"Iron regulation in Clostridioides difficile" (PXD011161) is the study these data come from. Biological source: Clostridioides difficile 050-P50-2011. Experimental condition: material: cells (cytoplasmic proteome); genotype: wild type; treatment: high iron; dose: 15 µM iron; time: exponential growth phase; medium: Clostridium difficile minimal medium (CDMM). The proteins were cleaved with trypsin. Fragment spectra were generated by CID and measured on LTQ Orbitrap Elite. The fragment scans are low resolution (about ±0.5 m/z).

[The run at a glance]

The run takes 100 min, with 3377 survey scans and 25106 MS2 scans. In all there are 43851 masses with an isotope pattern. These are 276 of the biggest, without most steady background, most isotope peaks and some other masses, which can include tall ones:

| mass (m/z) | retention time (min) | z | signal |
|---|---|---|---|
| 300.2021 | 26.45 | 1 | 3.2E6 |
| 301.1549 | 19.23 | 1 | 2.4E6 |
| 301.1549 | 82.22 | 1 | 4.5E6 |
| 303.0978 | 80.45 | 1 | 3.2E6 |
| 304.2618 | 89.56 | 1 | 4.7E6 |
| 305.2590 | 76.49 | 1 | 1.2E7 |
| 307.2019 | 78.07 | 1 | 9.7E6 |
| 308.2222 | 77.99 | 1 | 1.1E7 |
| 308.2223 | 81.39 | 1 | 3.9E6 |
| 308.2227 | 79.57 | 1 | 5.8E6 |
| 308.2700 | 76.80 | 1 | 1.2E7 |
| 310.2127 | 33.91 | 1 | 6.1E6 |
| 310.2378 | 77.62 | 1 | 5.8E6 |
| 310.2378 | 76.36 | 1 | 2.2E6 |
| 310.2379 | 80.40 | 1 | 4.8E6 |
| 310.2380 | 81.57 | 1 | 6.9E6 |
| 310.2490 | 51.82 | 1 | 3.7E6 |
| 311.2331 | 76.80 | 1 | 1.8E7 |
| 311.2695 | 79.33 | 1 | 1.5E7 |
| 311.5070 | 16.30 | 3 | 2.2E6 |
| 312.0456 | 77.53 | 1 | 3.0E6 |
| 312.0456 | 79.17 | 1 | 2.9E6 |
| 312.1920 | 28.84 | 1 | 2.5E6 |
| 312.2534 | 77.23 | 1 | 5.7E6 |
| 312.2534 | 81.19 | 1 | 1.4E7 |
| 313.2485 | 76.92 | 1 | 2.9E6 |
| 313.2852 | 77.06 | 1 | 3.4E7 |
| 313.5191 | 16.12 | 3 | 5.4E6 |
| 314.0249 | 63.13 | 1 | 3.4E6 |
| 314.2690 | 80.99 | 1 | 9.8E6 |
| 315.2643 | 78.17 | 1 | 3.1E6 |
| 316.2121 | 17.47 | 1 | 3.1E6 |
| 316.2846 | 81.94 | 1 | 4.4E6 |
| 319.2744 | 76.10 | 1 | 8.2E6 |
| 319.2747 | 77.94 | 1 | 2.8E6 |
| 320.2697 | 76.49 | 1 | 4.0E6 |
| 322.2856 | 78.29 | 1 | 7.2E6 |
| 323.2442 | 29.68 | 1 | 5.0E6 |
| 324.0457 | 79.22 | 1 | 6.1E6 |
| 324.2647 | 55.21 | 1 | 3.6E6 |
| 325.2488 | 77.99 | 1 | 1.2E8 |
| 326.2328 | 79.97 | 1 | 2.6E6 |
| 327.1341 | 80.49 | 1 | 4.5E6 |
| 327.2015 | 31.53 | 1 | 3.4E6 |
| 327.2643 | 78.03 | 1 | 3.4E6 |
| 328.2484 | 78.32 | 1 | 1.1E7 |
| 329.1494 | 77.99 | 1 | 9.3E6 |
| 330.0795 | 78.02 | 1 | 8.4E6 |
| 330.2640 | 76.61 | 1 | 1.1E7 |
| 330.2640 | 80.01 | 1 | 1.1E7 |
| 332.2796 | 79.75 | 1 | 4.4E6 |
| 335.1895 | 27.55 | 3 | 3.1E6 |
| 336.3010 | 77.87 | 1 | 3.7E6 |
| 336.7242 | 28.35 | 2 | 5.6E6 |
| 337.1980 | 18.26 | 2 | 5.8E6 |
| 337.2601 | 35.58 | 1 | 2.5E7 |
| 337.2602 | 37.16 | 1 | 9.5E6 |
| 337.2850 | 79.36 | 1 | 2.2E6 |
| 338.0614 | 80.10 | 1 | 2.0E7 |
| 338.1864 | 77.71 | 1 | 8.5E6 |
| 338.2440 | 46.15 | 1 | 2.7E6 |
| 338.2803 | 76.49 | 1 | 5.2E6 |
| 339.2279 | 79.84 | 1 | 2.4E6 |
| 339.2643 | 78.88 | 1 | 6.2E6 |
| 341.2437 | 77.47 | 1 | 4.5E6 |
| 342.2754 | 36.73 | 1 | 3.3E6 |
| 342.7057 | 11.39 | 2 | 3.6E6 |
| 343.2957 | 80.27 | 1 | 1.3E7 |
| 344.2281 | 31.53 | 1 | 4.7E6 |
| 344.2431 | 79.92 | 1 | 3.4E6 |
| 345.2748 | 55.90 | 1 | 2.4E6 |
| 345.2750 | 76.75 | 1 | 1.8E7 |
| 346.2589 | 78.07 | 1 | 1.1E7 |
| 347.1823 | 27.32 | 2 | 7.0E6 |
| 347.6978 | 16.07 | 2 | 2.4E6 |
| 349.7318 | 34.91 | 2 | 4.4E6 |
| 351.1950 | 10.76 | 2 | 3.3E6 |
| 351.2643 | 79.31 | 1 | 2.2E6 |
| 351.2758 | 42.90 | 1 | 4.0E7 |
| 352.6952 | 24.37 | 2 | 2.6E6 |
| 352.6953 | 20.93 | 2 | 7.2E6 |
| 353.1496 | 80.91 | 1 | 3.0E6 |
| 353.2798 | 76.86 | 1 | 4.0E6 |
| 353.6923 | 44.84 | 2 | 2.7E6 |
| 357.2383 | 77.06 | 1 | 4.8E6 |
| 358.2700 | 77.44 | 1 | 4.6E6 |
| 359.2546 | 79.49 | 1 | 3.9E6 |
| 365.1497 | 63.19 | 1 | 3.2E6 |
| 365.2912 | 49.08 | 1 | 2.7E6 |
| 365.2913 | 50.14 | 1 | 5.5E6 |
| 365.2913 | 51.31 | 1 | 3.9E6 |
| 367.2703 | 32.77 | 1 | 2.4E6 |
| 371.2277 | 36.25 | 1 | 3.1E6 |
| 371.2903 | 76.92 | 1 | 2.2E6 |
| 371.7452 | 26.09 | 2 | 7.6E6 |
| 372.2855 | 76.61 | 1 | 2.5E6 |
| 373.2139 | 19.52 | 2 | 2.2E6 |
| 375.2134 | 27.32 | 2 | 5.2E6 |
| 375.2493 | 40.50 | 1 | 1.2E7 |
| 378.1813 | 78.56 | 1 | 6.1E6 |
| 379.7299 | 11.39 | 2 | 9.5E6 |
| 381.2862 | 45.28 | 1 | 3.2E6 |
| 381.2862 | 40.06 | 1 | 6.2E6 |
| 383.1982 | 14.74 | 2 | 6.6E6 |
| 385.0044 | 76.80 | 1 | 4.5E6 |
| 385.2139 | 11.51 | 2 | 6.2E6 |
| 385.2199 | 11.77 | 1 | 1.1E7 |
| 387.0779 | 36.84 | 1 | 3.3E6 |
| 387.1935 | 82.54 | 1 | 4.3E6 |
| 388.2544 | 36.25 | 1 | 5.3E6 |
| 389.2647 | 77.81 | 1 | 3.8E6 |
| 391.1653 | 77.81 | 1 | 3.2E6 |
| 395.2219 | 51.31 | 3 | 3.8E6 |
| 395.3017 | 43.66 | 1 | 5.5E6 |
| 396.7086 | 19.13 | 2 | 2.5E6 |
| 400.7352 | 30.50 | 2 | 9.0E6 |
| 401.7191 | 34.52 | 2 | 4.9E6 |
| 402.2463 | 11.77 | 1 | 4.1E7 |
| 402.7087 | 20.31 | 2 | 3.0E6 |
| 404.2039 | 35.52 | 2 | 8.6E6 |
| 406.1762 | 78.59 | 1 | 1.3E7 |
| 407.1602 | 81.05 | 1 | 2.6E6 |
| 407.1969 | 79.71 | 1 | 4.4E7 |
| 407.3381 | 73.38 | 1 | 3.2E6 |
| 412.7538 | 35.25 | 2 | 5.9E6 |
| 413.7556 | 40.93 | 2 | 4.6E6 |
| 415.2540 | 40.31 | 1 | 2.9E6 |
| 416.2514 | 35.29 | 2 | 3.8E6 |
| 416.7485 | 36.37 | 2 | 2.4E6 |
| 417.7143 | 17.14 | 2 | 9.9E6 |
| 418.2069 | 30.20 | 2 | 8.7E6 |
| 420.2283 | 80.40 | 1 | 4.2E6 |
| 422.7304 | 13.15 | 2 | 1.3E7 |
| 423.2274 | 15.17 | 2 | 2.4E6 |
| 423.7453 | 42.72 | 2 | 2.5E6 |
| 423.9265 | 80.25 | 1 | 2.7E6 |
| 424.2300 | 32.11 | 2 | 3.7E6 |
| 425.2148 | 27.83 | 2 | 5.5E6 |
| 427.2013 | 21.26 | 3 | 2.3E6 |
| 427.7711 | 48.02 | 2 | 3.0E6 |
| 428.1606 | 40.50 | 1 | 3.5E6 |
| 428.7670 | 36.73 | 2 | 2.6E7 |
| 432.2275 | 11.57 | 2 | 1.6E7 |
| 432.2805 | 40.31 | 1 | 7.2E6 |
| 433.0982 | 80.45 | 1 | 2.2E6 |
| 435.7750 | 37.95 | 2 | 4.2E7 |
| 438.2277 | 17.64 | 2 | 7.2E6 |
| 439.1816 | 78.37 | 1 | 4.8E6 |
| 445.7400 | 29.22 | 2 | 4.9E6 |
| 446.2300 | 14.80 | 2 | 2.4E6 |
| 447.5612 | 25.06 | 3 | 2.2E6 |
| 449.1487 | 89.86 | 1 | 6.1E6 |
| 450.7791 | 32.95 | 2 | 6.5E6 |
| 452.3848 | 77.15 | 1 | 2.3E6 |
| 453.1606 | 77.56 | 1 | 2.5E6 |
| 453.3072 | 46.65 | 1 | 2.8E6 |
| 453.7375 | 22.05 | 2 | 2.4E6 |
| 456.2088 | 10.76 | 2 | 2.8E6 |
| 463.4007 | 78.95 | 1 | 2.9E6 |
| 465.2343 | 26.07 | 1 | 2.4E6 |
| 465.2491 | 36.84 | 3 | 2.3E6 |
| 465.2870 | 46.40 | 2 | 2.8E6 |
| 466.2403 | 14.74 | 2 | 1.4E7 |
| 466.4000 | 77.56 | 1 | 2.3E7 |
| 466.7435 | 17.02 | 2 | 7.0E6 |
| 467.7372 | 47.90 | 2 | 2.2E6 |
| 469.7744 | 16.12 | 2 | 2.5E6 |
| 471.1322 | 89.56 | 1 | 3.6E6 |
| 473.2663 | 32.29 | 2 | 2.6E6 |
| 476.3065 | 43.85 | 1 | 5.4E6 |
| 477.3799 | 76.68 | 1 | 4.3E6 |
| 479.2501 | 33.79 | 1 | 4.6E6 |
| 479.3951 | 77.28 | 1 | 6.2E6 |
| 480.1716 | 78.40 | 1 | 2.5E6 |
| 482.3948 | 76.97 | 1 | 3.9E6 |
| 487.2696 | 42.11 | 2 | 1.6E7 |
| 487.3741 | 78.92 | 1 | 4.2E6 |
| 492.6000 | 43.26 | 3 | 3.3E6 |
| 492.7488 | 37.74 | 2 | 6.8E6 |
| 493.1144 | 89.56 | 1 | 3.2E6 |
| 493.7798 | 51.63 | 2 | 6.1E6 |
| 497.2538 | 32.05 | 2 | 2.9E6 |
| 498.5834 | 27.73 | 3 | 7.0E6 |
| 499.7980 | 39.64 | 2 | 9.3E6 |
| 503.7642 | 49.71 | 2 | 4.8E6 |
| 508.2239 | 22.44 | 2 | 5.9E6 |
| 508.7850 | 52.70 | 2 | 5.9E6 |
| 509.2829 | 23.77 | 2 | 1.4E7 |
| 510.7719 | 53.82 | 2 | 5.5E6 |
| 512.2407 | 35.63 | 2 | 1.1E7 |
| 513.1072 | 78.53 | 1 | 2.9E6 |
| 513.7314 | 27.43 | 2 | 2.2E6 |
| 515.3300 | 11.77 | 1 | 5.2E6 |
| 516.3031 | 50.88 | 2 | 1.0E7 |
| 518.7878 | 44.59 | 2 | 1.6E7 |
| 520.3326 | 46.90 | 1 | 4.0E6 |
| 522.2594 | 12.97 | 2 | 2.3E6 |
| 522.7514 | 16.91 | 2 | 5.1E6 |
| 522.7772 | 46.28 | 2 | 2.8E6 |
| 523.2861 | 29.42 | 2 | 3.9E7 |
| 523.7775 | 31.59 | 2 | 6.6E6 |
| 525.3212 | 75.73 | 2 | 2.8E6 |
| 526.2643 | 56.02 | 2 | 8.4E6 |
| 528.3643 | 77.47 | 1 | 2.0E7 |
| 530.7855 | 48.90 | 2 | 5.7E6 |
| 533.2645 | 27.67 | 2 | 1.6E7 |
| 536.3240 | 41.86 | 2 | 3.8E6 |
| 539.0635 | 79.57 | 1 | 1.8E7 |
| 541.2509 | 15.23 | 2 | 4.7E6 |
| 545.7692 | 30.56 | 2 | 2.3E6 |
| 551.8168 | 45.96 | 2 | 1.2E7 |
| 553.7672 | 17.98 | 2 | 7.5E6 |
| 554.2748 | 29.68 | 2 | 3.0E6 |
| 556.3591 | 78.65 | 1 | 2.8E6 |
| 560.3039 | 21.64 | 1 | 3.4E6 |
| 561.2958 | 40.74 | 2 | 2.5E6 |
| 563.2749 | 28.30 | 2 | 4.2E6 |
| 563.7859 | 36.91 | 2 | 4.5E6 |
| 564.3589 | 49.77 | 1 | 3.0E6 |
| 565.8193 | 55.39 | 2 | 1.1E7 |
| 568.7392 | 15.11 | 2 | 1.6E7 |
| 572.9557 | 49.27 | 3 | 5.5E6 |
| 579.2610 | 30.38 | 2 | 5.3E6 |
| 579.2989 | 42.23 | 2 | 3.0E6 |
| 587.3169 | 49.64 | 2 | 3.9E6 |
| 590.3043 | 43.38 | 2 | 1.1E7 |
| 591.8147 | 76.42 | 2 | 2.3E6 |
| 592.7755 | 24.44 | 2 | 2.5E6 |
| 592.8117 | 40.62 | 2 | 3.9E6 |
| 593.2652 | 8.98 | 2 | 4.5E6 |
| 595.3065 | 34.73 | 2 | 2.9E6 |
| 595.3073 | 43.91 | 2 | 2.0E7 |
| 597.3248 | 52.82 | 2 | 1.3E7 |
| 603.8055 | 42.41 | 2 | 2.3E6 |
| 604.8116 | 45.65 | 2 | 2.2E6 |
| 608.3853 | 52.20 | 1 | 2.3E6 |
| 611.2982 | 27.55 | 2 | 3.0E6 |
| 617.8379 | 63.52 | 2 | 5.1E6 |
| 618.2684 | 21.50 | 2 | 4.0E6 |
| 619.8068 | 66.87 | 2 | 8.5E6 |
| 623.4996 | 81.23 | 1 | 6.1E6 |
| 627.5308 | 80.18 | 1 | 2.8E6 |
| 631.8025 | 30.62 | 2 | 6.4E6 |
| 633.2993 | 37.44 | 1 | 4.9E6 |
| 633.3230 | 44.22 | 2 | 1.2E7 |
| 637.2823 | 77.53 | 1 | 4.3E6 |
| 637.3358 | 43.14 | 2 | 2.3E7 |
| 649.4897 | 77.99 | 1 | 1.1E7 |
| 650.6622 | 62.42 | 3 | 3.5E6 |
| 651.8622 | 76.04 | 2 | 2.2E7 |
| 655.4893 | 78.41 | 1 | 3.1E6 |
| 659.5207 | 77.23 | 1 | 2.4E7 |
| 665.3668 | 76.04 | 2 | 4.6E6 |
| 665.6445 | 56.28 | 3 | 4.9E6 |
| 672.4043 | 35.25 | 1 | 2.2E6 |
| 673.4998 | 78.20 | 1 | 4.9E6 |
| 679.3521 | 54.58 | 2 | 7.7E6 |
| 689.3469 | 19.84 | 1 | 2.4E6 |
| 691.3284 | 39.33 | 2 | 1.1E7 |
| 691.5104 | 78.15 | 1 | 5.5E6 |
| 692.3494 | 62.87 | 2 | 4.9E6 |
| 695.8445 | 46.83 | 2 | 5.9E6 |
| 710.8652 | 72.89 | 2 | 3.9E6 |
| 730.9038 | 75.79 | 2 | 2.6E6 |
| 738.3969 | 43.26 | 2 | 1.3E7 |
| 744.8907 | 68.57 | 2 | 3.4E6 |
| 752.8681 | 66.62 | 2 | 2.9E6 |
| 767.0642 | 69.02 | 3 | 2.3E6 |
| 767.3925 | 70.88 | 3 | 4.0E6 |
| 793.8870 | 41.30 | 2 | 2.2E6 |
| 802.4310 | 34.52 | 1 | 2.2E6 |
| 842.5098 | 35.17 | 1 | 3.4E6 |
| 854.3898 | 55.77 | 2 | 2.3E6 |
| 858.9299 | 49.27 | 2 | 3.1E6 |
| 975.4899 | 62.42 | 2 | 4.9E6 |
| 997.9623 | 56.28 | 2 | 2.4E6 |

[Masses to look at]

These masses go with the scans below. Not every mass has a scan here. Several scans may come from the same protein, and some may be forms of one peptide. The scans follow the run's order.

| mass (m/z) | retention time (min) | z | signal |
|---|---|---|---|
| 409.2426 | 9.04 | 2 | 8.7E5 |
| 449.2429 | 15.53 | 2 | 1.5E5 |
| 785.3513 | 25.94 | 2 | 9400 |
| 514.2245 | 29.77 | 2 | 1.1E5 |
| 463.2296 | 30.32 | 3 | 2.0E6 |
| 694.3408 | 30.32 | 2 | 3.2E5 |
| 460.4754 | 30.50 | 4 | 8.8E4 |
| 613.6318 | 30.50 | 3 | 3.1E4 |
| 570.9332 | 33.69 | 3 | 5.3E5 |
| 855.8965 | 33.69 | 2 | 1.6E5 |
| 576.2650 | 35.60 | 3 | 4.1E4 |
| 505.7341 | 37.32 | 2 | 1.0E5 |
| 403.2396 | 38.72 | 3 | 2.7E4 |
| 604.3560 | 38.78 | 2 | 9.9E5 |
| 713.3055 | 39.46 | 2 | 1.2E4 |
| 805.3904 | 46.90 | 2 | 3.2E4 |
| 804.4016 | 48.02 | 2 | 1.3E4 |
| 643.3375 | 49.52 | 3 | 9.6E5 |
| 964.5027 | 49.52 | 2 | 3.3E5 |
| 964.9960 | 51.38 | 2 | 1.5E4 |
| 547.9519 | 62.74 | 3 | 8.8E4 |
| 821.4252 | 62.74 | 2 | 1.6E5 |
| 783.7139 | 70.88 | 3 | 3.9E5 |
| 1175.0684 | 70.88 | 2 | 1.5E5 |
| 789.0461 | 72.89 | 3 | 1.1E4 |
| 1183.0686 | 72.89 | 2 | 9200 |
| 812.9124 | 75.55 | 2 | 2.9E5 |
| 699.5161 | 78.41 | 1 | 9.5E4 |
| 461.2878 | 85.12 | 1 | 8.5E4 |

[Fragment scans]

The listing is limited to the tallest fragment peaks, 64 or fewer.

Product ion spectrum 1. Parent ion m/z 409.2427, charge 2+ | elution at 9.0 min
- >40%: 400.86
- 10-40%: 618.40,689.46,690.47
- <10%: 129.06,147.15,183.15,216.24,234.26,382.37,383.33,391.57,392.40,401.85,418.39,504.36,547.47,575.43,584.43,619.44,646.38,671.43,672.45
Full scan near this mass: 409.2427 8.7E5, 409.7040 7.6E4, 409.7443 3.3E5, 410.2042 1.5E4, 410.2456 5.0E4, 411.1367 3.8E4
Peak assignments:
y(1) +K 147.15
y(2) +S 234.26
y(6) 618.40
y(7) +A 689.46
b(6) 584.43
y(1)-H2O 129.06
b(2)-NH3 183.15
y(6) 13C 619.44
y(7) 13C 690.47
Interpretation: KAAEALSK, probability 99%

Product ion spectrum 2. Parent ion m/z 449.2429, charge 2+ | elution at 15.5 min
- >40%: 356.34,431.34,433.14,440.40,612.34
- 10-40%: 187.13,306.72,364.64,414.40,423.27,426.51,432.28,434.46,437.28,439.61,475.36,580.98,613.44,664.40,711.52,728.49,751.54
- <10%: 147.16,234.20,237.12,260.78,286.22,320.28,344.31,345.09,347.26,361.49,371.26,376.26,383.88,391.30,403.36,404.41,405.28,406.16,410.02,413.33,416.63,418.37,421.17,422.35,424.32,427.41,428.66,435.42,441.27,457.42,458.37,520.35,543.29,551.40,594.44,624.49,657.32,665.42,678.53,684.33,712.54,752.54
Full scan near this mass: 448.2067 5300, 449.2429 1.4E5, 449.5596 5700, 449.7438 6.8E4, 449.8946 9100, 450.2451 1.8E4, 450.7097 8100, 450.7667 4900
Peak assignments:
y(1) +K 147.16
y(2) +S 234.20
y(3) +I 347.26
y(4) +Q 475.36
y(5) +H 612.34
y(5)++ 306.72
y(6) +V 711.52
y(6)++ 356.34
b(2) +GE 187.13
b(3) +V 286.22
b(4) +H 423.27
b(5) +Q 551.40
b(6) +I 664.40
b(7) +S 751.54
y(4)-H2O 457.42
y(5)-H2O 594.44
b(4)-H2O 405.28
precursor-H2O++ 440.40
b(4) 13C 424.32
y(5) 13C 613.44
b(6) 13C 665.42
y(6) 13C 712.54
b(7) 13C 752.54
Interpretation: GEVHQISK, probability 99%

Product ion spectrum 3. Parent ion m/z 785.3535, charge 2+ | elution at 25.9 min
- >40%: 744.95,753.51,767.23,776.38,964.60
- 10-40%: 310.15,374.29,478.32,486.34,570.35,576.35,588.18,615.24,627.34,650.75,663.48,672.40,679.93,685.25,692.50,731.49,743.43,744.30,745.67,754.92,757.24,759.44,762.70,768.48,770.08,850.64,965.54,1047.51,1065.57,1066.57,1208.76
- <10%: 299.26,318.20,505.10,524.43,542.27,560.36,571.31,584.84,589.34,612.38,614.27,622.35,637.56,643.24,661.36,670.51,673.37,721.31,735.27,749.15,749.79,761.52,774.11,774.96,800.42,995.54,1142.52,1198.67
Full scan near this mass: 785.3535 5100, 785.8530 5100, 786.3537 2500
Peak assignments:
y(5) 576.35
y(9) 964.60
y(10) +T 1065.57
b(4) 505.10
b(11) 1208.76
y(7)-NH3 761.52
y(10)-H2O 1047.51
b(3)-H2O 374.29
b(5)-H2O 588.18
b(6) or y(12)++ 663.48
precursor-H2O++ 776.38
b(5)-H2O 13C 589.34
y(9) 13C 965.54
Interpretation: EDM[Oxidation]LTGESDDVSKK, probability 98%

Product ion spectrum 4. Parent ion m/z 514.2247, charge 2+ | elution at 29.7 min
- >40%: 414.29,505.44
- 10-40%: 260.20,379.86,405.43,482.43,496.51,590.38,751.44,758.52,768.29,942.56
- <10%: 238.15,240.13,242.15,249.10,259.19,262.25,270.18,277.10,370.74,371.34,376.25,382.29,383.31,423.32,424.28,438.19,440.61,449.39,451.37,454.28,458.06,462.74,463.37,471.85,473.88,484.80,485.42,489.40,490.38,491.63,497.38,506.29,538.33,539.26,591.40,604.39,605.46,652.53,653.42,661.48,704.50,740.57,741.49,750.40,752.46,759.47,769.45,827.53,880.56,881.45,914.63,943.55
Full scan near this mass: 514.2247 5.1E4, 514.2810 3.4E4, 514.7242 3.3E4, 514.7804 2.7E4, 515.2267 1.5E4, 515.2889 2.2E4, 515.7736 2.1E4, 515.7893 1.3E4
Peak assignments:
y(2) +IK 260.20
y(4) +ND 489.40
y(5) +N[Deamidated] 604.39
y(6) +F 751.44
y(6)++ 376.25
b(2) +M[Oxidation]E 277.10
b(3) +F 424.28
b(6) +N[Deamidated]ND 768.29
b(7) +I 881.45
b(2)-H2O 259.19
precursor-H2O++ 505.44
y(5) 13C 605.46
y(6) 13C 752.46
b(6) 13C 769.45
Interpretation: M[Oxidation]EFN[Deamidated]NDIK, probability 55% / M[Oxidation]EFNN[Deamidated]DIK, probability 40%
The doubt is over which residue is modified.

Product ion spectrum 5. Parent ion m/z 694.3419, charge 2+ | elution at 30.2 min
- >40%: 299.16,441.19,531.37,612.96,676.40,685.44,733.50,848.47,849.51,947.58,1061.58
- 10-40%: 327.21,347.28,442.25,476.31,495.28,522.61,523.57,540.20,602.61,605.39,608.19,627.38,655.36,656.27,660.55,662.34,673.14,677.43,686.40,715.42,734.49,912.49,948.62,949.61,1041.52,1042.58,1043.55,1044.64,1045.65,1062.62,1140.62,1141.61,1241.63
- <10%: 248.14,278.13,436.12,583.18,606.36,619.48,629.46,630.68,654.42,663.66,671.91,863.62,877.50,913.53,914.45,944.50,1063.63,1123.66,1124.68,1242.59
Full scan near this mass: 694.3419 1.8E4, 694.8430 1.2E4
Peak assignments:
y(2) +TK 248.14
y(3) +V 347.28
y(4) +E 476.31
y(5) +E 605.39
y(6) +K 733.50
y(7) +D 848.47
y(8) +V 947.58
y(9) +N 1061.58
y(9)++ 531.37
y(10)++ +Y 612.96
b(2) +YY 327.21
b(3) +N 441.19
b(4) +V 540.20
b(5) +D 655.36
b(7) +KE 912.49
b(8) +E 1041.52
b(9) +V 1140.62
b(10) +T 1241.63
y(6)-H2O 715.42
b(9)-NH3 1123.66
a(2) 299.16
a(5) 627.38
precursor-H2O++ 685.44
b(3) 13C 442.25
y(5) 13C 606.36
y(6) 13C 734.49
y(7) 13C 849.51
b(7) 13C 913.53
y(8) 13C 948.62
y(9) 13C 1062.62
b(9) 13C 1141.61
b(10) 13C 1242.59
Interpretation: YYNVDKEEVTK, probability 99%

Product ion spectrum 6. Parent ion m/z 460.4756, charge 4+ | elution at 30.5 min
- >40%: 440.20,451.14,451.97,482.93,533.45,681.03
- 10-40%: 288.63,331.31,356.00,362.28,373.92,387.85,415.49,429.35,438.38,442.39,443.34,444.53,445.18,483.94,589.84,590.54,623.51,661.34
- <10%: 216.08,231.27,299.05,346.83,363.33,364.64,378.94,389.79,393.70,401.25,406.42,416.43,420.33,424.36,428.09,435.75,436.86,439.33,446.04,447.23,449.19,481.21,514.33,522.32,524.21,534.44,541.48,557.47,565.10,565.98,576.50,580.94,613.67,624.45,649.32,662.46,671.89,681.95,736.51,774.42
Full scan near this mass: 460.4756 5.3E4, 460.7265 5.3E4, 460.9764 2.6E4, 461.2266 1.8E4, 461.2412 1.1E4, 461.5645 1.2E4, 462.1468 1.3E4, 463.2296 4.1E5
Peak assignments:
y(3) +SKK 362.28
y(4)++ +V 231.27
y(5) +D 576.50
y(5)++ 288.63
y(9)++ 482.93
y(10)++ +T 533.45
y(10)+++ 356.00
y(11)++ +L 589.84
b(4) 514.33
b(5) +M[Oxidation] 661.34
b(5)++ 331.31
b(6) +L 774.42
b(7)++ +T 438.38
y(8)-H2O++ 445.18
b(11)-H2O++ 623.51
b(12)-H2O++ 681.03
b(6)++ or y(11)-H2O+++ 387.85
y(3) 13C 363.33
b(5) 13C 662.46
Interpretation: IREDM[Oxidation]LTGESDDVSKK, probability 99%

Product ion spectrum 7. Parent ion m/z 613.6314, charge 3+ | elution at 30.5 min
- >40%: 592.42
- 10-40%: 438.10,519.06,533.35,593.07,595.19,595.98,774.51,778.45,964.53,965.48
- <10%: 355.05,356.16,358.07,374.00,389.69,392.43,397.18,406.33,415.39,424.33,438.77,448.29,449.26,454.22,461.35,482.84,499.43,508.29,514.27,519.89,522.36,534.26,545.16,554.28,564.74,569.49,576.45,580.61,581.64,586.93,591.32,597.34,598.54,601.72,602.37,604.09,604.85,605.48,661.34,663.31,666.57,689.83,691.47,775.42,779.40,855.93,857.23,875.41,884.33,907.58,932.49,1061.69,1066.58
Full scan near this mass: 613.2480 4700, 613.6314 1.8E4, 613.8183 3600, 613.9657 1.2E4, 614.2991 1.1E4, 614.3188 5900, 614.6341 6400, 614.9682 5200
The same neutral mass as scan 6, at another charge and at about the same time. Recurring here: that scan's b(4), b(5), b(6), y(5), y(9)++ and y(10)++.
Peak assignments:
y(4) 461.35
y(5) +D 576.45
y(6) +D 691.47
y(7) +S 778.45
y(8) +E 907.58
y(8)++ 454.22
y(9) +G 964.53
y(9)++ 482.84
y(10)++ +T 533.35
b(4) 514.27
b(5) +M[Oxidation] 661.34
b(6) +L 774.51
b(7) +T 875.41
b(8) +G 932.49
b(9) +E 1061.69
b(12)++ +SDD 689.83
b(6) 13C 775.42
y(7) 13C 779.40
y(9) 13C 965.48
Interpretation: IREDM[Oxidation]LTGESDDVSKK, probability 99%

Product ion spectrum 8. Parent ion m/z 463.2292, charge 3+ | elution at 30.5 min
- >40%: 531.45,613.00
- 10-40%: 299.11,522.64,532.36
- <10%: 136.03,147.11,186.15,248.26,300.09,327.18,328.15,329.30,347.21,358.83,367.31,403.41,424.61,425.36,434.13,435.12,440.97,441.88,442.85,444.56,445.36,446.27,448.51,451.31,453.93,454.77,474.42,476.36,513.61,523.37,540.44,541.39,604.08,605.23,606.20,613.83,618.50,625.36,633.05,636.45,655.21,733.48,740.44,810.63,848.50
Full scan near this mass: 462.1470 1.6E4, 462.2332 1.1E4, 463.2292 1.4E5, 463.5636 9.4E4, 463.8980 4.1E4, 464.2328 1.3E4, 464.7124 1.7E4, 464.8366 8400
The same neutral mass as scan 5, at another charge and at about the same time. Recurring here: scan 5's b(2), b(3), y(3), y(7), y(9)++ and y(10)++.
Peak assignments:
y(3) +VTK 347.21
y(6)++ +KEE 367.31
y(7) +D 848.50
y(7)++ 424.61
y(8)++ +V 474.42
y(9)++ +N 531.45
y(10)++ +Y 613.00
b(2) +YY 327.18
b(3) +N 440.97
a(2) 299.11
y(9)-H2O++ or y(9)-NH3++ 522.64
b(3) 13C 441.88
Interpretation: YYNVDKEEVTK, probability 99%

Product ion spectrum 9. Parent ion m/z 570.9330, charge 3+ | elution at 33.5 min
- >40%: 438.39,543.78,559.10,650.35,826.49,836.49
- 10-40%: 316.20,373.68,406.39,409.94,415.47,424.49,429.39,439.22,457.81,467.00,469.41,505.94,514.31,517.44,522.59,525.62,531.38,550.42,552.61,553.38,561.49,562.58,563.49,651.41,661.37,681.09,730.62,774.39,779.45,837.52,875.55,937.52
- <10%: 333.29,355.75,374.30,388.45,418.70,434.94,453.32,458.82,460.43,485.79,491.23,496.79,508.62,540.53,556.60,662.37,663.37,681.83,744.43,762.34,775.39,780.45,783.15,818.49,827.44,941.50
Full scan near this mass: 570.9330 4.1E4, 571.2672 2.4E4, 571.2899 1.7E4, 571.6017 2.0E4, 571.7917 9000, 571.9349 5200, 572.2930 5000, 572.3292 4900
Compared with scan 7, this peptide measures about 128.10 Da lighter. Shared peaks include that scan's b(4), b(5) and b(7). Moved by the same mass, divided by the ion's charge: scan 7's y(4) to 333.29 (y(3) here), y(7) to 650.35 (y(6) here), y(8) to 779.45 (y(7) here), y(9) to 836.49 (y(8) here), y(9)++ to 418.70 (y(8)++ here).
Peak assignments:
y(3) +VSK 333.29
y(6) +SDD 650.35
y(7) +E 779.45
y(8) +G 836.49
y(8)++ 418.70
y(9) +T 937.52
y(9)++ 469.41
b(4) 514.31
b(5) +M[Oxidation] 661.37
b(7) +LT 875.55
b(7)++ 438.39
b(8)++ +G 467.00
b(9)++ +E 531.38
b(14)++ 783.15
y(7)-NH3 762.34
y(8)-H2O 818.49
b(7)-H2O++ 429.39
b(8)-H2O++ 457.81
y(6) 13C 651.41
b(5) 13C 662.37
y(7) 13C 780.45
y(8) 13C 837.52
Interpretation: IREDM[Oxidation]LTGESDDVSK, probability 99%

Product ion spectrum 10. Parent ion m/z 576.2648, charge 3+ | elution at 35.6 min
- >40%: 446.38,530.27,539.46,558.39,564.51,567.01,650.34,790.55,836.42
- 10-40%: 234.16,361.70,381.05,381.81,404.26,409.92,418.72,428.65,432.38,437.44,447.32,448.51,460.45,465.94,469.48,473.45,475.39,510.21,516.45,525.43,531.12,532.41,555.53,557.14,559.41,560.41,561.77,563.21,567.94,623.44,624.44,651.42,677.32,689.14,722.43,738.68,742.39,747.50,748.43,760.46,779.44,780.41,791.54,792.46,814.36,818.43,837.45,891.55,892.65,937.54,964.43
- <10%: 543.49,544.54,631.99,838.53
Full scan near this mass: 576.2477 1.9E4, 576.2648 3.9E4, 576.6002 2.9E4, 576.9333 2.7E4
Compared with scan 9, the neutral mass is about 16.00 Da heavier. Shared peaks include that scan's y(6), y(7), y(8), y(8)++, y(9) and y(9)++. Shifted by that mass, divided by the ion's charge: scan 9's b(5) to 677.32, b(7) to 891.55, b(7)++ to 446.38, b(9)++ to 539.46.
Peak assignments:
y(2) +SK 234.16
y(5) +DDV 563.21
y(6) +S 650.34
y(7) +E 779.44
y(8) +G 836.42
y(8)++ 418.72
y(9) +T 937.54
y(9)++ 469.48
b(5) 677.32
b(6) +L 790.55
b(7) +T 891.55
b(7)++ 446.38
b(9)++ +GE 539.46
b(13)++ 747.50
b(7)-H2O++ 437.44
y(6) 13C 651.42
y(7) 13C 780.41
b(6) 13C 791.54
y(8) 13C 837.45
b(7) 13C 892.65
Interpretation: IREDM[Dioxidation]LTGESDDVSK, probability 80%

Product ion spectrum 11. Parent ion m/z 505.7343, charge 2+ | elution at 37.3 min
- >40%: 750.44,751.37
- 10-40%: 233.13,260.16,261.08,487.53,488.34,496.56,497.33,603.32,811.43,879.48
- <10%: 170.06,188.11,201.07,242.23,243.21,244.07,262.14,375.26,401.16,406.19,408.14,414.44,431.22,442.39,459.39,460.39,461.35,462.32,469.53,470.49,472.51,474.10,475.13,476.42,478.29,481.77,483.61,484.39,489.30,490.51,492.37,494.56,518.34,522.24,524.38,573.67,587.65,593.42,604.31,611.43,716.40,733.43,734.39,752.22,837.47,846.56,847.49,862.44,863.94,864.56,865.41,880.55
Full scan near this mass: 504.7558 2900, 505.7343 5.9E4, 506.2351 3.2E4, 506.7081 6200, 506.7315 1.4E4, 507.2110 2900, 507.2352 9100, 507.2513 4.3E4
Peak assignments:
y(2) +IK 260.16
y(3) +D 375.26
y(5) +NN 603.32
y(6) +F 750.44
y(7) +E 879.48
b(2) +ME 261.08
b(3) +F 408.14
b(4) +N 522.24
y(2)-H2O 242.23
a(2) 233.13
precursor-H2O++ 496.56
y(5) 13C 604.31
y(7) 13C 880.55
Interpretation: MEFNNDIK, probability 99%

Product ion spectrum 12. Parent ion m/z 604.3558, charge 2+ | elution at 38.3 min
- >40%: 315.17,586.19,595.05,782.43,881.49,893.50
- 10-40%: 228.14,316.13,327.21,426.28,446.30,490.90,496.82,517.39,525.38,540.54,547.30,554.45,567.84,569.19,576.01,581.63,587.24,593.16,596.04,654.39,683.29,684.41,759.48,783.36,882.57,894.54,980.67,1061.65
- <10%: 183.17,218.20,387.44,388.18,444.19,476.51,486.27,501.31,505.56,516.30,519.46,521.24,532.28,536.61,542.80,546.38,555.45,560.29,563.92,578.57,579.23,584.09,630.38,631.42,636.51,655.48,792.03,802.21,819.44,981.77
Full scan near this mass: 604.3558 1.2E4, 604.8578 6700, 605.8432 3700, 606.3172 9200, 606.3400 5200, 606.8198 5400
Peak assignments:
y(2) +AK 218.20
y(3) +P 315.17
y(5) +PI 525.38
y(6) +E 654.39
y(7) +Q 782.43
y(8) +V 881.49
y(9) +V 980.67
y(9)++ 490.90
y(10)++ +V 540.54
y(11)++ +A 576.01
b(3) +GAV 228.14
b(4) +V 327.21
b(5) +V 426.28
b(6) +Q 554.45
b(7) +E 683.29
b(9) +PI 893.50
b(11) +PA 1061.65
y(6)-H2O 636.51
precursor-H2O++ 595.05
b(6) 13C 555.45
b(7) 13C 684.41
y(7) 13C 783.36
y(8) 13C 882.57
b(9) 13C 894.54
y(9) 13C 981.77
Interpretation: GAVVVQEPIPAK, probability 99%

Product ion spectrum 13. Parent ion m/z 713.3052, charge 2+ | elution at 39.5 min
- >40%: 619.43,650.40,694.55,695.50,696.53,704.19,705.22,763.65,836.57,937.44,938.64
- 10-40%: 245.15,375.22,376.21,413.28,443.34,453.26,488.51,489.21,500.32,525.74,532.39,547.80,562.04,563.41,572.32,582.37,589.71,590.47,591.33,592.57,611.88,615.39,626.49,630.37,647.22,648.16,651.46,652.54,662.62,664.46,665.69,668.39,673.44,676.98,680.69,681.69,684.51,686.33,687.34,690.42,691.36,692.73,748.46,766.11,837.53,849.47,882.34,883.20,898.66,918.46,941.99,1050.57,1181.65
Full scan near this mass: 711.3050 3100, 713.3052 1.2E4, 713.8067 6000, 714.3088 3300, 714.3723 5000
Relative to scan 9, this peptide measures about 285.18 Da lighter. Shared peaks include that scan's y(6), y(8) and y(9). Shifted by that mass: scan 9's b(5) to 376.21 (b(3) here).
Peak assignments:
y(5) 563.41
y(6) +S 650.40
y(8) +GE 836.57
y(9) +T 937.44
y(10) +L 1050.57
y(11) +M 1181.65
y(11)++ 591.33
b(2) +ED 245.15
b(3) +M 376.21
b(4) +L 489.21
b(6) +TG 647.22
b(5)-H2O 572.32
precursor-H2O++ 704.19
y(6) 13C 651.46
y(8) 13C 837.53
y(9) 13C 938.64
Interpretation: EDMLTGESDDVSK, probability 99%

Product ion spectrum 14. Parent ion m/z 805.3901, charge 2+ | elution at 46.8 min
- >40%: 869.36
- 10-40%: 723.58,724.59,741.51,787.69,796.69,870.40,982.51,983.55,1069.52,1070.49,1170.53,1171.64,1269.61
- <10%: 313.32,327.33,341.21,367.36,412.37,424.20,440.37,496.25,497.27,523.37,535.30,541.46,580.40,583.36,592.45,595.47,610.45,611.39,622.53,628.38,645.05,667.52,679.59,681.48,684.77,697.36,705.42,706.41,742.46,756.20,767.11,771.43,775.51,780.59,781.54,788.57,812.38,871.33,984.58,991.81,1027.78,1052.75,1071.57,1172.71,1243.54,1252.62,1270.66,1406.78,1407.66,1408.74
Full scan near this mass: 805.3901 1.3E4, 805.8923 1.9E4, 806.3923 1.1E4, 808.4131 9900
Peak assignments:
y(3) +M[Dioxidation]GK 367.36
y(4) +E 496.25
y(5) +S 583.36
y(6) +N 697.36
y(7) +D 812.38
y(8) +G 869.36
y(9) +I 982.51
y(10) +S 1069.52
y(10)++ 535.30
y(11) +T 1170.53
y(12) +V 1269.61
y(13)++ +V 684.77
b(4) 341.21
b(5) +V 440.37
b(6) +T 541.46
b(7) +S 628.38
b(8) +I 741.51
b(13) 1243.54
b(14) +M[Dioxidation] 1406.78
y(12)-NH3 1252.62
b(6)-H2O 523.37
b(7)-H2O 610.45
b(8)-H2O 723.58
b(9)-H2O 780.59
b(9)-NH3 781.54
a(4) 313.32
a(5) 412.37
precursor-H2O++ 796.69
b(8)-H2O 13C 724.59
b(8) 13C 742.46
y(8) 13C 870.40
y(9) 13C 983.55
y(10) 13C 1070.49
y(11) 13C 1171.64
y(12) 13C 1270.66
b(14) 13C 1407.66
Interpretation: GALVVTSIGDNSEM[Dioxidation]GK, probability 90%

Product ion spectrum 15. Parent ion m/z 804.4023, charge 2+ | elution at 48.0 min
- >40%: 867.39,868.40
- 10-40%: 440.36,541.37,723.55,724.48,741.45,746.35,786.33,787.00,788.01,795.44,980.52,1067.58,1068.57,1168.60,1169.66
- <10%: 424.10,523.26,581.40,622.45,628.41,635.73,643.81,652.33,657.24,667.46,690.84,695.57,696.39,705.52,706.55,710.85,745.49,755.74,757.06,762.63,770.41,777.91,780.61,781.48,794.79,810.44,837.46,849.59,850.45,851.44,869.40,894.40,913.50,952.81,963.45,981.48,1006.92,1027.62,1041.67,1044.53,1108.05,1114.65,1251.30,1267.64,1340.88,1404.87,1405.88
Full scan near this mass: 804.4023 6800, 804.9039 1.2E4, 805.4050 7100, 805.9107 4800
Compared with scan 14, the neutral mass is about 1.98 Da lighter. Shared peaks include scan 14's b(5), b(6), b(7) and b(8).
Peak assignments:
y(5) 581.40
y(6) +N 695.57
y(7) +D 810.44
y(8) +G 867.39
y(9) +I 980.52
y(10) +S 1067.58
y(11) +T 1168.60
y(12) +V 1267.64
b(5) 440.36
b(6) +T 541.37
b(7) +S 628.41
b(8) +I 741.45
b(10) +GD 913.50
b(11) +N 1027.62
b(12) +S 1114.65
b(14) +E[Methyl]M[Oxidation] 1404.87
y(8)-NH3 850.45
y(9)-NH3 963.45
b(6)-H2O 523.26
b(8)-H2O 723.55
b(9)-H2O 780.61
precursor-H2O++ 795.44
b(8)-H2O 13C 724.48
b(9)-H2O 13C 781.48
y(8) 13C 868.40
y(9) 13C 981.48
y(10) 13C 1068.57
y(11) 13C 1169.66
b(14) 13C 1405.88
Interpretation: GALVVTSIGDNSE[Methyl]M[Oxidation]GK, probability 85%

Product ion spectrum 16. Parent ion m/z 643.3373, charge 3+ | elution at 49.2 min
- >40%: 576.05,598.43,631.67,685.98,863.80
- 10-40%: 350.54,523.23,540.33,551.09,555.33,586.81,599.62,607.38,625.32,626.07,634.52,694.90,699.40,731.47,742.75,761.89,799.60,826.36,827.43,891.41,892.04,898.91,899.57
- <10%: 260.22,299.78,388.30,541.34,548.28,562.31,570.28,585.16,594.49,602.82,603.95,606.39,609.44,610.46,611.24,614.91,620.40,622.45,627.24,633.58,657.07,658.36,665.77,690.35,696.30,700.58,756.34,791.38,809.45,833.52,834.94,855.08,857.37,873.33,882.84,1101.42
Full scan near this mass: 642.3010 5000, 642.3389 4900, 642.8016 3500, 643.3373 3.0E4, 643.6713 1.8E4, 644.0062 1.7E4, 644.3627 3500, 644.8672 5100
Peak assignments:
y(2) +IK 260.22
y(3) +Q 388.30
y(5) +PL 598.43
y(5)++ 299.78
y(6) +T 699.40
y(6)++ 350.54
y(7) +Q 827.43
y(10)++ +TDE 586.81
y(12)++ +SE 694.90
b(5) 540.33
b(7) +SE 756.34
b(8) +T 857.37
b(10) +DE 1101.42
b(12)++ +QT 665.77
b(15)++ +PLQ 834.94
b(16)++ +I 891.41
y(7)-H2O 809.45
y(12)-H2O++ 685.98
y(14)-H2O++ 799.60
b(5)-NH3 523.23
b(6)-H2O 609.44
b(11)-H2O++ 606.39
b(12)-H2O++ 657.07
b(14)-H2O++ 761.89
b(5) 13C 541.34
y(5) 13C 599.62
y(6) 13C 700.58
Interpretation: IAQNLSETDEQTPLQIK, probability 99%

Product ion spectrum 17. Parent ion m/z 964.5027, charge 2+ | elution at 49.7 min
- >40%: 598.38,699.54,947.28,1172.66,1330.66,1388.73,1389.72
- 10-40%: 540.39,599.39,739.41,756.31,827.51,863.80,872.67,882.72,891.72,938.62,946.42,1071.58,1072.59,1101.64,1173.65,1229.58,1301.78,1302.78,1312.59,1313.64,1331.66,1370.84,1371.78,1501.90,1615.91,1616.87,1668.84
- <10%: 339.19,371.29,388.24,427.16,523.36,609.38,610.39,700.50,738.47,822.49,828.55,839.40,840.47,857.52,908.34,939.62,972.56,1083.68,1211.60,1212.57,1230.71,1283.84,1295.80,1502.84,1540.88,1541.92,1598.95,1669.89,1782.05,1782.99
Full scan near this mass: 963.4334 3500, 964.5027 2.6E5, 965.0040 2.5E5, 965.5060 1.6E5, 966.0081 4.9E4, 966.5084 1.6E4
The same neutral mass as scan 16, at another charge and at about the same time. Recurring here: scan 16's b(5), b(7), b(8), b(10), y(3), y(5), y(6) and y(7).
Peak assignments:
y(3) +QIK 388.24
y(5) +PL 598.38
y(6) +T 699.54
y(7) +Q 827.51
y(9) +DE 1071.58
y(10) +T 1172.66
y(11) +E 1301.78
y(12) +S 1388.73
y(13) +L 1501.90
y(14) +N 1615.91
y(15)++ +Q 872.67
b(4) 427.16
b(5) +L 540.39
b(7) +SE 756.31
b(8) +T 857.52
b(9) +D 972.56
b(10) +E 1101.64
b(11) +Q 1229.58
b(12) +T 1330.66
b(14) +PL 1540.88
b(15) +Q 1668.84
b(16) +I 1782.05
y(3)-NH3 371.29
y(8)-H2O 938.62
y(11)-H2O 1283.84
y(14)-NH3 1598.95
b(5)-NH3 523.36
b(6)-H2O 609.38
b(7)-H2O 738.47
b(7)-NH3 739.41
b(8)-H2O 839.40
b(10)-H2O 1083.68
b(11)-H2O 1211.60
b(11)-NH3 1212.57
b(12)-H2O 1312.59
y(6) 13C 700.50
y(7) 13C 828.55
y(9) 13C 1072.59
y(10) 13C 1173.65
b(11) 13C 1230.71
y(11) 13C 1302.78
b(12) 13C 1331.66
y(12) 13C 1389.72
y(13) 13C 1502.84
b(14) 13C 1541.92
y(14) 13C 1616.87
b(15) 13C 1669.89
b(16) 13C 1782.99
Interpretation: IAQNLSETDEQTPLQIK, probability 99%

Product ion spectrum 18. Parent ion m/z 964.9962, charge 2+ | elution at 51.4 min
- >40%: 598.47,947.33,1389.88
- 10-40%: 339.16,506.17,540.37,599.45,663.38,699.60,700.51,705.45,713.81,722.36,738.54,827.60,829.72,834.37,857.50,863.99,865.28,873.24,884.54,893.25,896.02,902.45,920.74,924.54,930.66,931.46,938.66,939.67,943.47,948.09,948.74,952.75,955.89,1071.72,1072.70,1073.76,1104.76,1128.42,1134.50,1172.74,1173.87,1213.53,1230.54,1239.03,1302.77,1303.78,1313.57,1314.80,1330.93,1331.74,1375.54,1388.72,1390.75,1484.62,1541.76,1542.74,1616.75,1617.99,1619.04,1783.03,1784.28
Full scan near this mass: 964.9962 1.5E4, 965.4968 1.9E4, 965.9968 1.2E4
Peak assignments:
y(5) 598.47
y(6) +T 699.60
y(9) +DEQ[Deamidated] 1072.70
y(10) +T 1173.87
y(11) +E 1302.77
y(12) +S 1389.88
y(14) +NL 1616.75
y(15)++ +Q 873.24
b(5) 540.37
b(8) +SET 857.50
b(11) +DEQ[Deamidated] 1230.54
b(12) +T 1331.74
b(14) +PL 1541.76
b(16) +QI 1783.03
y(8)-H2O 939.67
b(7)-H2O 738.54
b(11)-NH3 1213.53
b(12)-NH3 1314.80
y(9) 13C 1073.76
y(11) 13C 1303.78
y(12) 13C 1390.75
b(14) 13C 1542.74
Interpretation: IAQNLSETDEQ[Deamidated]TPLQIK, probability 35% / IAQN[Deamidated]LSETDEQTPLQIK, probability 15%
The doubt is over which residue is modified.

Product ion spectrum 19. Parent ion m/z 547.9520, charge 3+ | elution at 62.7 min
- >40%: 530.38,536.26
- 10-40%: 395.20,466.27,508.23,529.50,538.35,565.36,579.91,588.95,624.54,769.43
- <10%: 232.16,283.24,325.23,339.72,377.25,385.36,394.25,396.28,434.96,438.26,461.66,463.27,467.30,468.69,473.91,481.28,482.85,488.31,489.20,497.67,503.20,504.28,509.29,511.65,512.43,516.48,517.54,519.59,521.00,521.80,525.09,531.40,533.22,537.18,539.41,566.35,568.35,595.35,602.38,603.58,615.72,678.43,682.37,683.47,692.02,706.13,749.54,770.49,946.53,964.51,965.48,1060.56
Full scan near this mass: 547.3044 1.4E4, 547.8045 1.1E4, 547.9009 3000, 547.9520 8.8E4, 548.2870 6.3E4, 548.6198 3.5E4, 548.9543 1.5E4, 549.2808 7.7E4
Peak assignments:
y(2) +GR 232.16
y(3) +Y 395.20
y(4) +A 466.27
y(5) +V 565.36
y(6) +L 678.43
y(10)++ 521.00
b(4) 503.20
b(5) +V 602.38
b(6) +F 749.54
b(9) +GGT 964.51
b(9)++ 482.85
b(11)++ +LV 588.95
b(12)++ +A 624.54
b(10)-H2O++ 530.38
b(11)-H2O++ 579.91
y(3) 13C 396.28
y(4) 13C 467.30
y(5) 13C 566.35
b(9) 13C 965.48
Interpretation: QINM[Oxidation]VFGGTLVAYGR, probability 99%

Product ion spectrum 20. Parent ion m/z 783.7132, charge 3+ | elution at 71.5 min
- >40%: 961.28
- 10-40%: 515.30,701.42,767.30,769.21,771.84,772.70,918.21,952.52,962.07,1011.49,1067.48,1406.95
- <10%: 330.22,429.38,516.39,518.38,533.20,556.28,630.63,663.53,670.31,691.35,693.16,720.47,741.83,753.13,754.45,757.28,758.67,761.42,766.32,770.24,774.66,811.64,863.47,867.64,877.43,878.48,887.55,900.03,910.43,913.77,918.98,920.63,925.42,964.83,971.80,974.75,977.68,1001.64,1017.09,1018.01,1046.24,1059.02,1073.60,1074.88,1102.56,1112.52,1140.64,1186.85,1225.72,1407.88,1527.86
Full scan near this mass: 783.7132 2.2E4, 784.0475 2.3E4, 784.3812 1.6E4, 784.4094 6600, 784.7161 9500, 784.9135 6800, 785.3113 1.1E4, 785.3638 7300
Peak assignments:
y(5) 515.30
y(7) +M[Oxidation]V 761.42
y(13)++ 720.47
y(18)++ 961.28
y(20)++ +LV 1067.48
b(4) 429.38
b(8) 811.64
b(9) +V 910.43
b(10) +Y 1073.60
b(11) +I 1186.85
b(17)++ 918.21
y(5) 13C 516.39
Interpretation: SELVPGDIVYIETGDM[Oxidation]VPADGR, probability 90%

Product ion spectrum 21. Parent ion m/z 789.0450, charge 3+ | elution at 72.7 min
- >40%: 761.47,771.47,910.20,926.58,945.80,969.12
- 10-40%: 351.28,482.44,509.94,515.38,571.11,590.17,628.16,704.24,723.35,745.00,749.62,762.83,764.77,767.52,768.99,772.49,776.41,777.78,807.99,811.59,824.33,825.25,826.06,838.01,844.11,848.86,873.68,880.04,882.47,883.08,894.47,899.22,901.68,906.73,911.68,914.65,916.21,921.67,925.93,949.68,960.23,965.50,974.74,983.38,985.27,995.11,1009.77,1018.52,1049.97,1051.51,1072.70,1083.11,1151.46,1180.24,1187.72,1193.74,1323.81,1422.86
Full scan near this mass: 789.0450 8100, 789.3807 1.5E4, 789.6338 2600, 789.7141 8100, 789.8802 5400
Peak assignments:
y(5) 515.38
y(11)++ 590.17
y(14)++ +VYI 777.78
y(18)++ 969.12
y(19)++ +V 1018.52
b(8) 811.59
b(9) +V 910.20
b(17)++ 925.93
b(18)++ +P 974.74
b(18)-H2O++ 965.50
Interpretation: SELVPGDIVYIETGDM[Dioxidation]VPADGR, probability 35%

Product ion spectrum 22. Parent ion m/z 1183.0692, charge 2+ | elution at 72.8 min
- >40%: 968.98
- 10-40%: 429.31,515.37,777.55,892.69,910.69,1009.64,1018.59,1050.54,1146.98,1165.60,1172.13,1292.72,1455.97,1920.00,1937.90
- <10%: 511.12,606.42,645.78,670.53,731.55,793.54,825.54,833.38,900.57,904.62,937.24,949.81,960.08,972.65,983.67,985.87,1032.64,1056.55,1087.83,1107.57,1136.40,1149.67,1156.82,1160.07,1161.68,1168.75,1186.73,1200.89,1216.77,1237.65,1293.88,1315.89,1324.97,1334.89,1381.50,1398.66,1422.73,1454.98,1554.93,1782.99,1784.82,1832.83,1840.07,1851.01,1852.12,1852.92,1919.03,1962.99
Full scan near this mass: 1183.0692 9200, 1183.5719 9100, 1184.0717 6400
Compared with scan 20, this peptide measures about 16.01 Da heavier. Shared peaks include scan 20's b(4), b(9), b(11) and y(5). Shifted by that mass, divided by the ion's charge: that scan's y(7) to 777.55, y(18)++ to 968.98.
Peak assignments:
y(5) 515.37
y(7) +M[Dioxidation]V 777.55
y(9) +GD 949.81
y(10) +T 1050.54
y(12) +IE 1292.72
y(13) +Y 1455.97
y(14) +V 1554.93
y(16) +DI 1782.99
y(17) +G 1840.07
y(18)++ +P 968.98
y(19)++ +V 1018.59
b(4) 429.31
b(9) 910.69
b(11) +YI 1186.73
b(12) +E 1315.89
b(17) 1851.01
y(10)-H2O 1032.64
y(11)-H2O 1161.68
y(18)-H2O 1919.03
y(18)-NH3 1920.00
y(19)-H2O++ 1009.64
b(8)-H2O 793.54
b(11)-H2O 1168.75
a(7) 670.53
y(8) or b(9)-H2O 892.69
y(12) 13C 1293.88
b(17) 13C 1852.12
Interpretation: SELVPGDIVYIETGDM[Dioxidation]VPADGR, probability 90%

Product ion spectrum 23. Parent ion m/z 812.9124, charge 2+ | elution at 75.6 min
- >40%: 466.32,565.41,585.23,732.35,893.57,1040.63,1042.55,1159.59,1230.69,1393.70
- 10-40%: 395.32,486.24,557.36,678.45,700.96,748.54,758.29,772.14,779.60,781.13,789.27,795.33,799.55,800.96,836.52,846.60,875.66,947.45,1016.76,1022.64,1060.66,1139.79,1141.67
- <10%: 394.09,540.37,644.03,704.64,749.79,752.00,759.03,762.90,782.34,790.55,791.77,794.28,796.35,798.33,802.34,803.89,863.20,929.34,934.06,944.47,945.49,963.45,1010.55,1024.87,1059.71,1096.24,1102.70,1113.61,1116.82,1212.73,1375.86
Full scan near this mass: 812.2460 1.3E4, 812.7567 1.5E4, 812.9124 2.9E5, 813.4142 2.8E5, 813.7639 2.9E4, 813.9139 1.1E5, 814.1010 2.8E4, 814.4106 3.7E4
Against scan 19, this peptide measures about 17.02 Da lighter. Recurring here: scan 19's y(3), y(4), y(5) and y(6). Moved by the same mass: scan 19's b(4) to 486.24, b(5) to 585.23, b(6) to 732.35, b(9) to 947.45.
Peak assignments:
y(3) +YGR 395.32
y(4) +A 466.32
y(5) +V 565.41
y(6) +L 678.45
y(7) +T 779.60
y(8) +G 836.52
y(9) +G 893.57
y(10) +F 1040.63
y(11) +V 1139.79
y(12)++ +M[Oxidation] 644.03
y(13)++ +N 700.96
b(4) 486.24
b(5) +V 585.23
b(6) +F 732.35
b(7) +G 789.27
b(9) +GT 947.45
b(10) +L 1060.66
b(11) +V 1159.59
b(12) +A 1230.69
b(13) +Y 1393.70
y(14)-H2O++ 748.54
b(10)-H2O 1042.55
b(11)-H2O 1141.67
b(12)-H2O 1212.73
a(5) 557.36
precursor-H2O++ 803.89
Interpretation: [Gln->pyro-Glu]-QINM[Oxidation]VFGGTLVAYGR, probability 99%

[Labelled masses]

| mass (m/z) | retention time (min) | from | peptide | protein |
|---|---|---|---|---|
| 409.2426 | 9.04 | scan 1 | KAAEALSK | P-type Ca(2+) transporter (A0A069A961) |
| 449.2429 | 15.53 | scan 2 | GEVHQISK | P-type Ca(2+) transporter (A0A069A961) |
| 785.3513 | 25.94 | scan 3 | EDM[Oxidation]LTGESDDVSKK | P-type Ca(2+) transporter (A0A069A961) |
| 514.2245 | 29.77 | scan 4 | M[Oxidation]EFN[Deamidated]NDIK (site uncertain) | P-type Ca(2+) transporter (A0A069A961) |
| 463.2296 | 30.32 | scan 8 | YYNVDKEEVTK | P-type Ca(2+) transporter (A0A069A961) |
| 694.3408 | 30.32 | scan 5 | YYNVDKEEVTK | P-type Ca(2+) transporter (A0A069A961) |
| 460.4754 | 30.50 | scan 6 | IREDM[Oxidation]LTGESDDVSKK | P-type Ca(2+) transporter (A0A069A961) |
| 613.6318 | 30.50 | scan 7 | IREDM[Oxidation]LTGESDDVSKK | P-type Ca(2+) transporter (A0A069A961) |
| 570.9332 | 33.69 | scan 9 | IREDM[Oxidation]LTGESDDVSK | P-type Ca(2+) transporter (A0A069A961) |
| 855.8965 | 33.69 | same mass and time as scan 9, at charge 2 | IREDM[Oxidation]LTGESDDVSK | P-type Ca(2+) transporter (A0A069A961) |
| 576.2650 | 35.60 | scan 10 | IREDM[Dioxidation]LTGESDDVSK (uncertain) | P-type Ca(2+) transporter (A0A069A961), if the peptide is right |
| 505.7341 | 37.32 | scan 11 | MEFNNDIK | P-type Ca(2+) transporter (A0A069A961) |
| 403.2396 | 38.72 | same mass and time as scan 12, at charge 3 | GAVVVQEPIPAK | P-type Ca(2+) transporter (A0A069A961) |
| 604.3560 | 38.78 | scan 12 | GAVVVQEPIPAK | P-type Ca(2+) transporter (A0A069A961) |
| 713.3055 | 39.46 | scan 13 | EDMLTGESDDVSK | P-type Ca(2+) transporter (A0A069A961) |
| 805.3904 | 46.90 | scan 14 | GALVVTSIGDNSEM[Dioxidation]GK | P-type Ca(2+) transporter (A0A069A961) |
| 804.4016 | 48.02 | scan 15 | GALVVTSIGDNSE[Methyl]M[Oxidation]GK | P-type Ca(2+) transporter (A0A069A961) |
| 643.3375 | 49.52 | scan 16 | IAQNLSETDEQTPLQIK | P-type Ca(2+) transporter (A0A069A961) |
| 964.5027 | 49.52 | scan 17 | IAQNLSETDEQTPLQIK | P-type Ca(2+) transporter (A0A069A961) |
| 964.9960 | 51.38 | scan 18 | IAQNLSETDEQ[Deamidated]TPLQIK (only a guess) | P-type Ca(2+) transporter (A0A069A961), if the peptide is right |
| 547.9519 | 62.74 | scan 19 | QINM[Oxidation]VFGGTLVAYGR | P-type Ca(2+) transporter (A0A069A961) |
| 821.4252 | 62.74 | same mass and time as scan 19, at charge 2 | QINM[Oxidation]VFGGTLVAYGR | P-type Ca(2+) transporter (A0A069A961) |
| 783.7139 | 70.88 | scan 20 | SELVPGDIVYIETGDM[Oxidation]VPADGR | P-type Ca(2+) transporter (A0A069A961) |
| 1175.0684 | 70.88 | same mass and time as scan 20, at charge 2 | SELVPGDIVYIETGDM[Oxidation]VPADGR | P-type Ca(2+) transporter (A0A069A961) |
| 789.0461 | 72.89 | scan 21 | SELVPGDIVYIETGDM[Dioxidation]VPADGR (only a guess) | P-type Ca(2+) transporter (A0A069A961), if the peptide is right |
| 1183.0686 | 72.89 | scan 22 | SELVPGDIVYIETGDM[Dioxidation]VPADGR | P-type Ca(2+) transporter (A0A069A961) |
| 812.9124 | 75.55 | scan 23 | [Gln->pyro-Glu]-QINM[Oxidation]VFGGTLVAYGR | P-type Ca(2+) transporter (A0A069A961) |
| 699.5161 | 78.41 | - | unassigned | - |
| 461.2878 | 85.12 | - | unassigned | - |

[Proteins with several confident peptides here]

- Scans 1, 2, 3, 4, 5, 6, 7, 8, 9, 11, 12, 13, 14, 15, 16, 17, 19, 20, 22 and 23: 13 peptides of P-type Ca(2+) transporter (BN1095_260025, A0A069A961). These scans cover residues 5-23, 113-120, 133-162, 171-186 and 200-259 of its 923 residues. Scans 10, 18 and 21 may belong here too.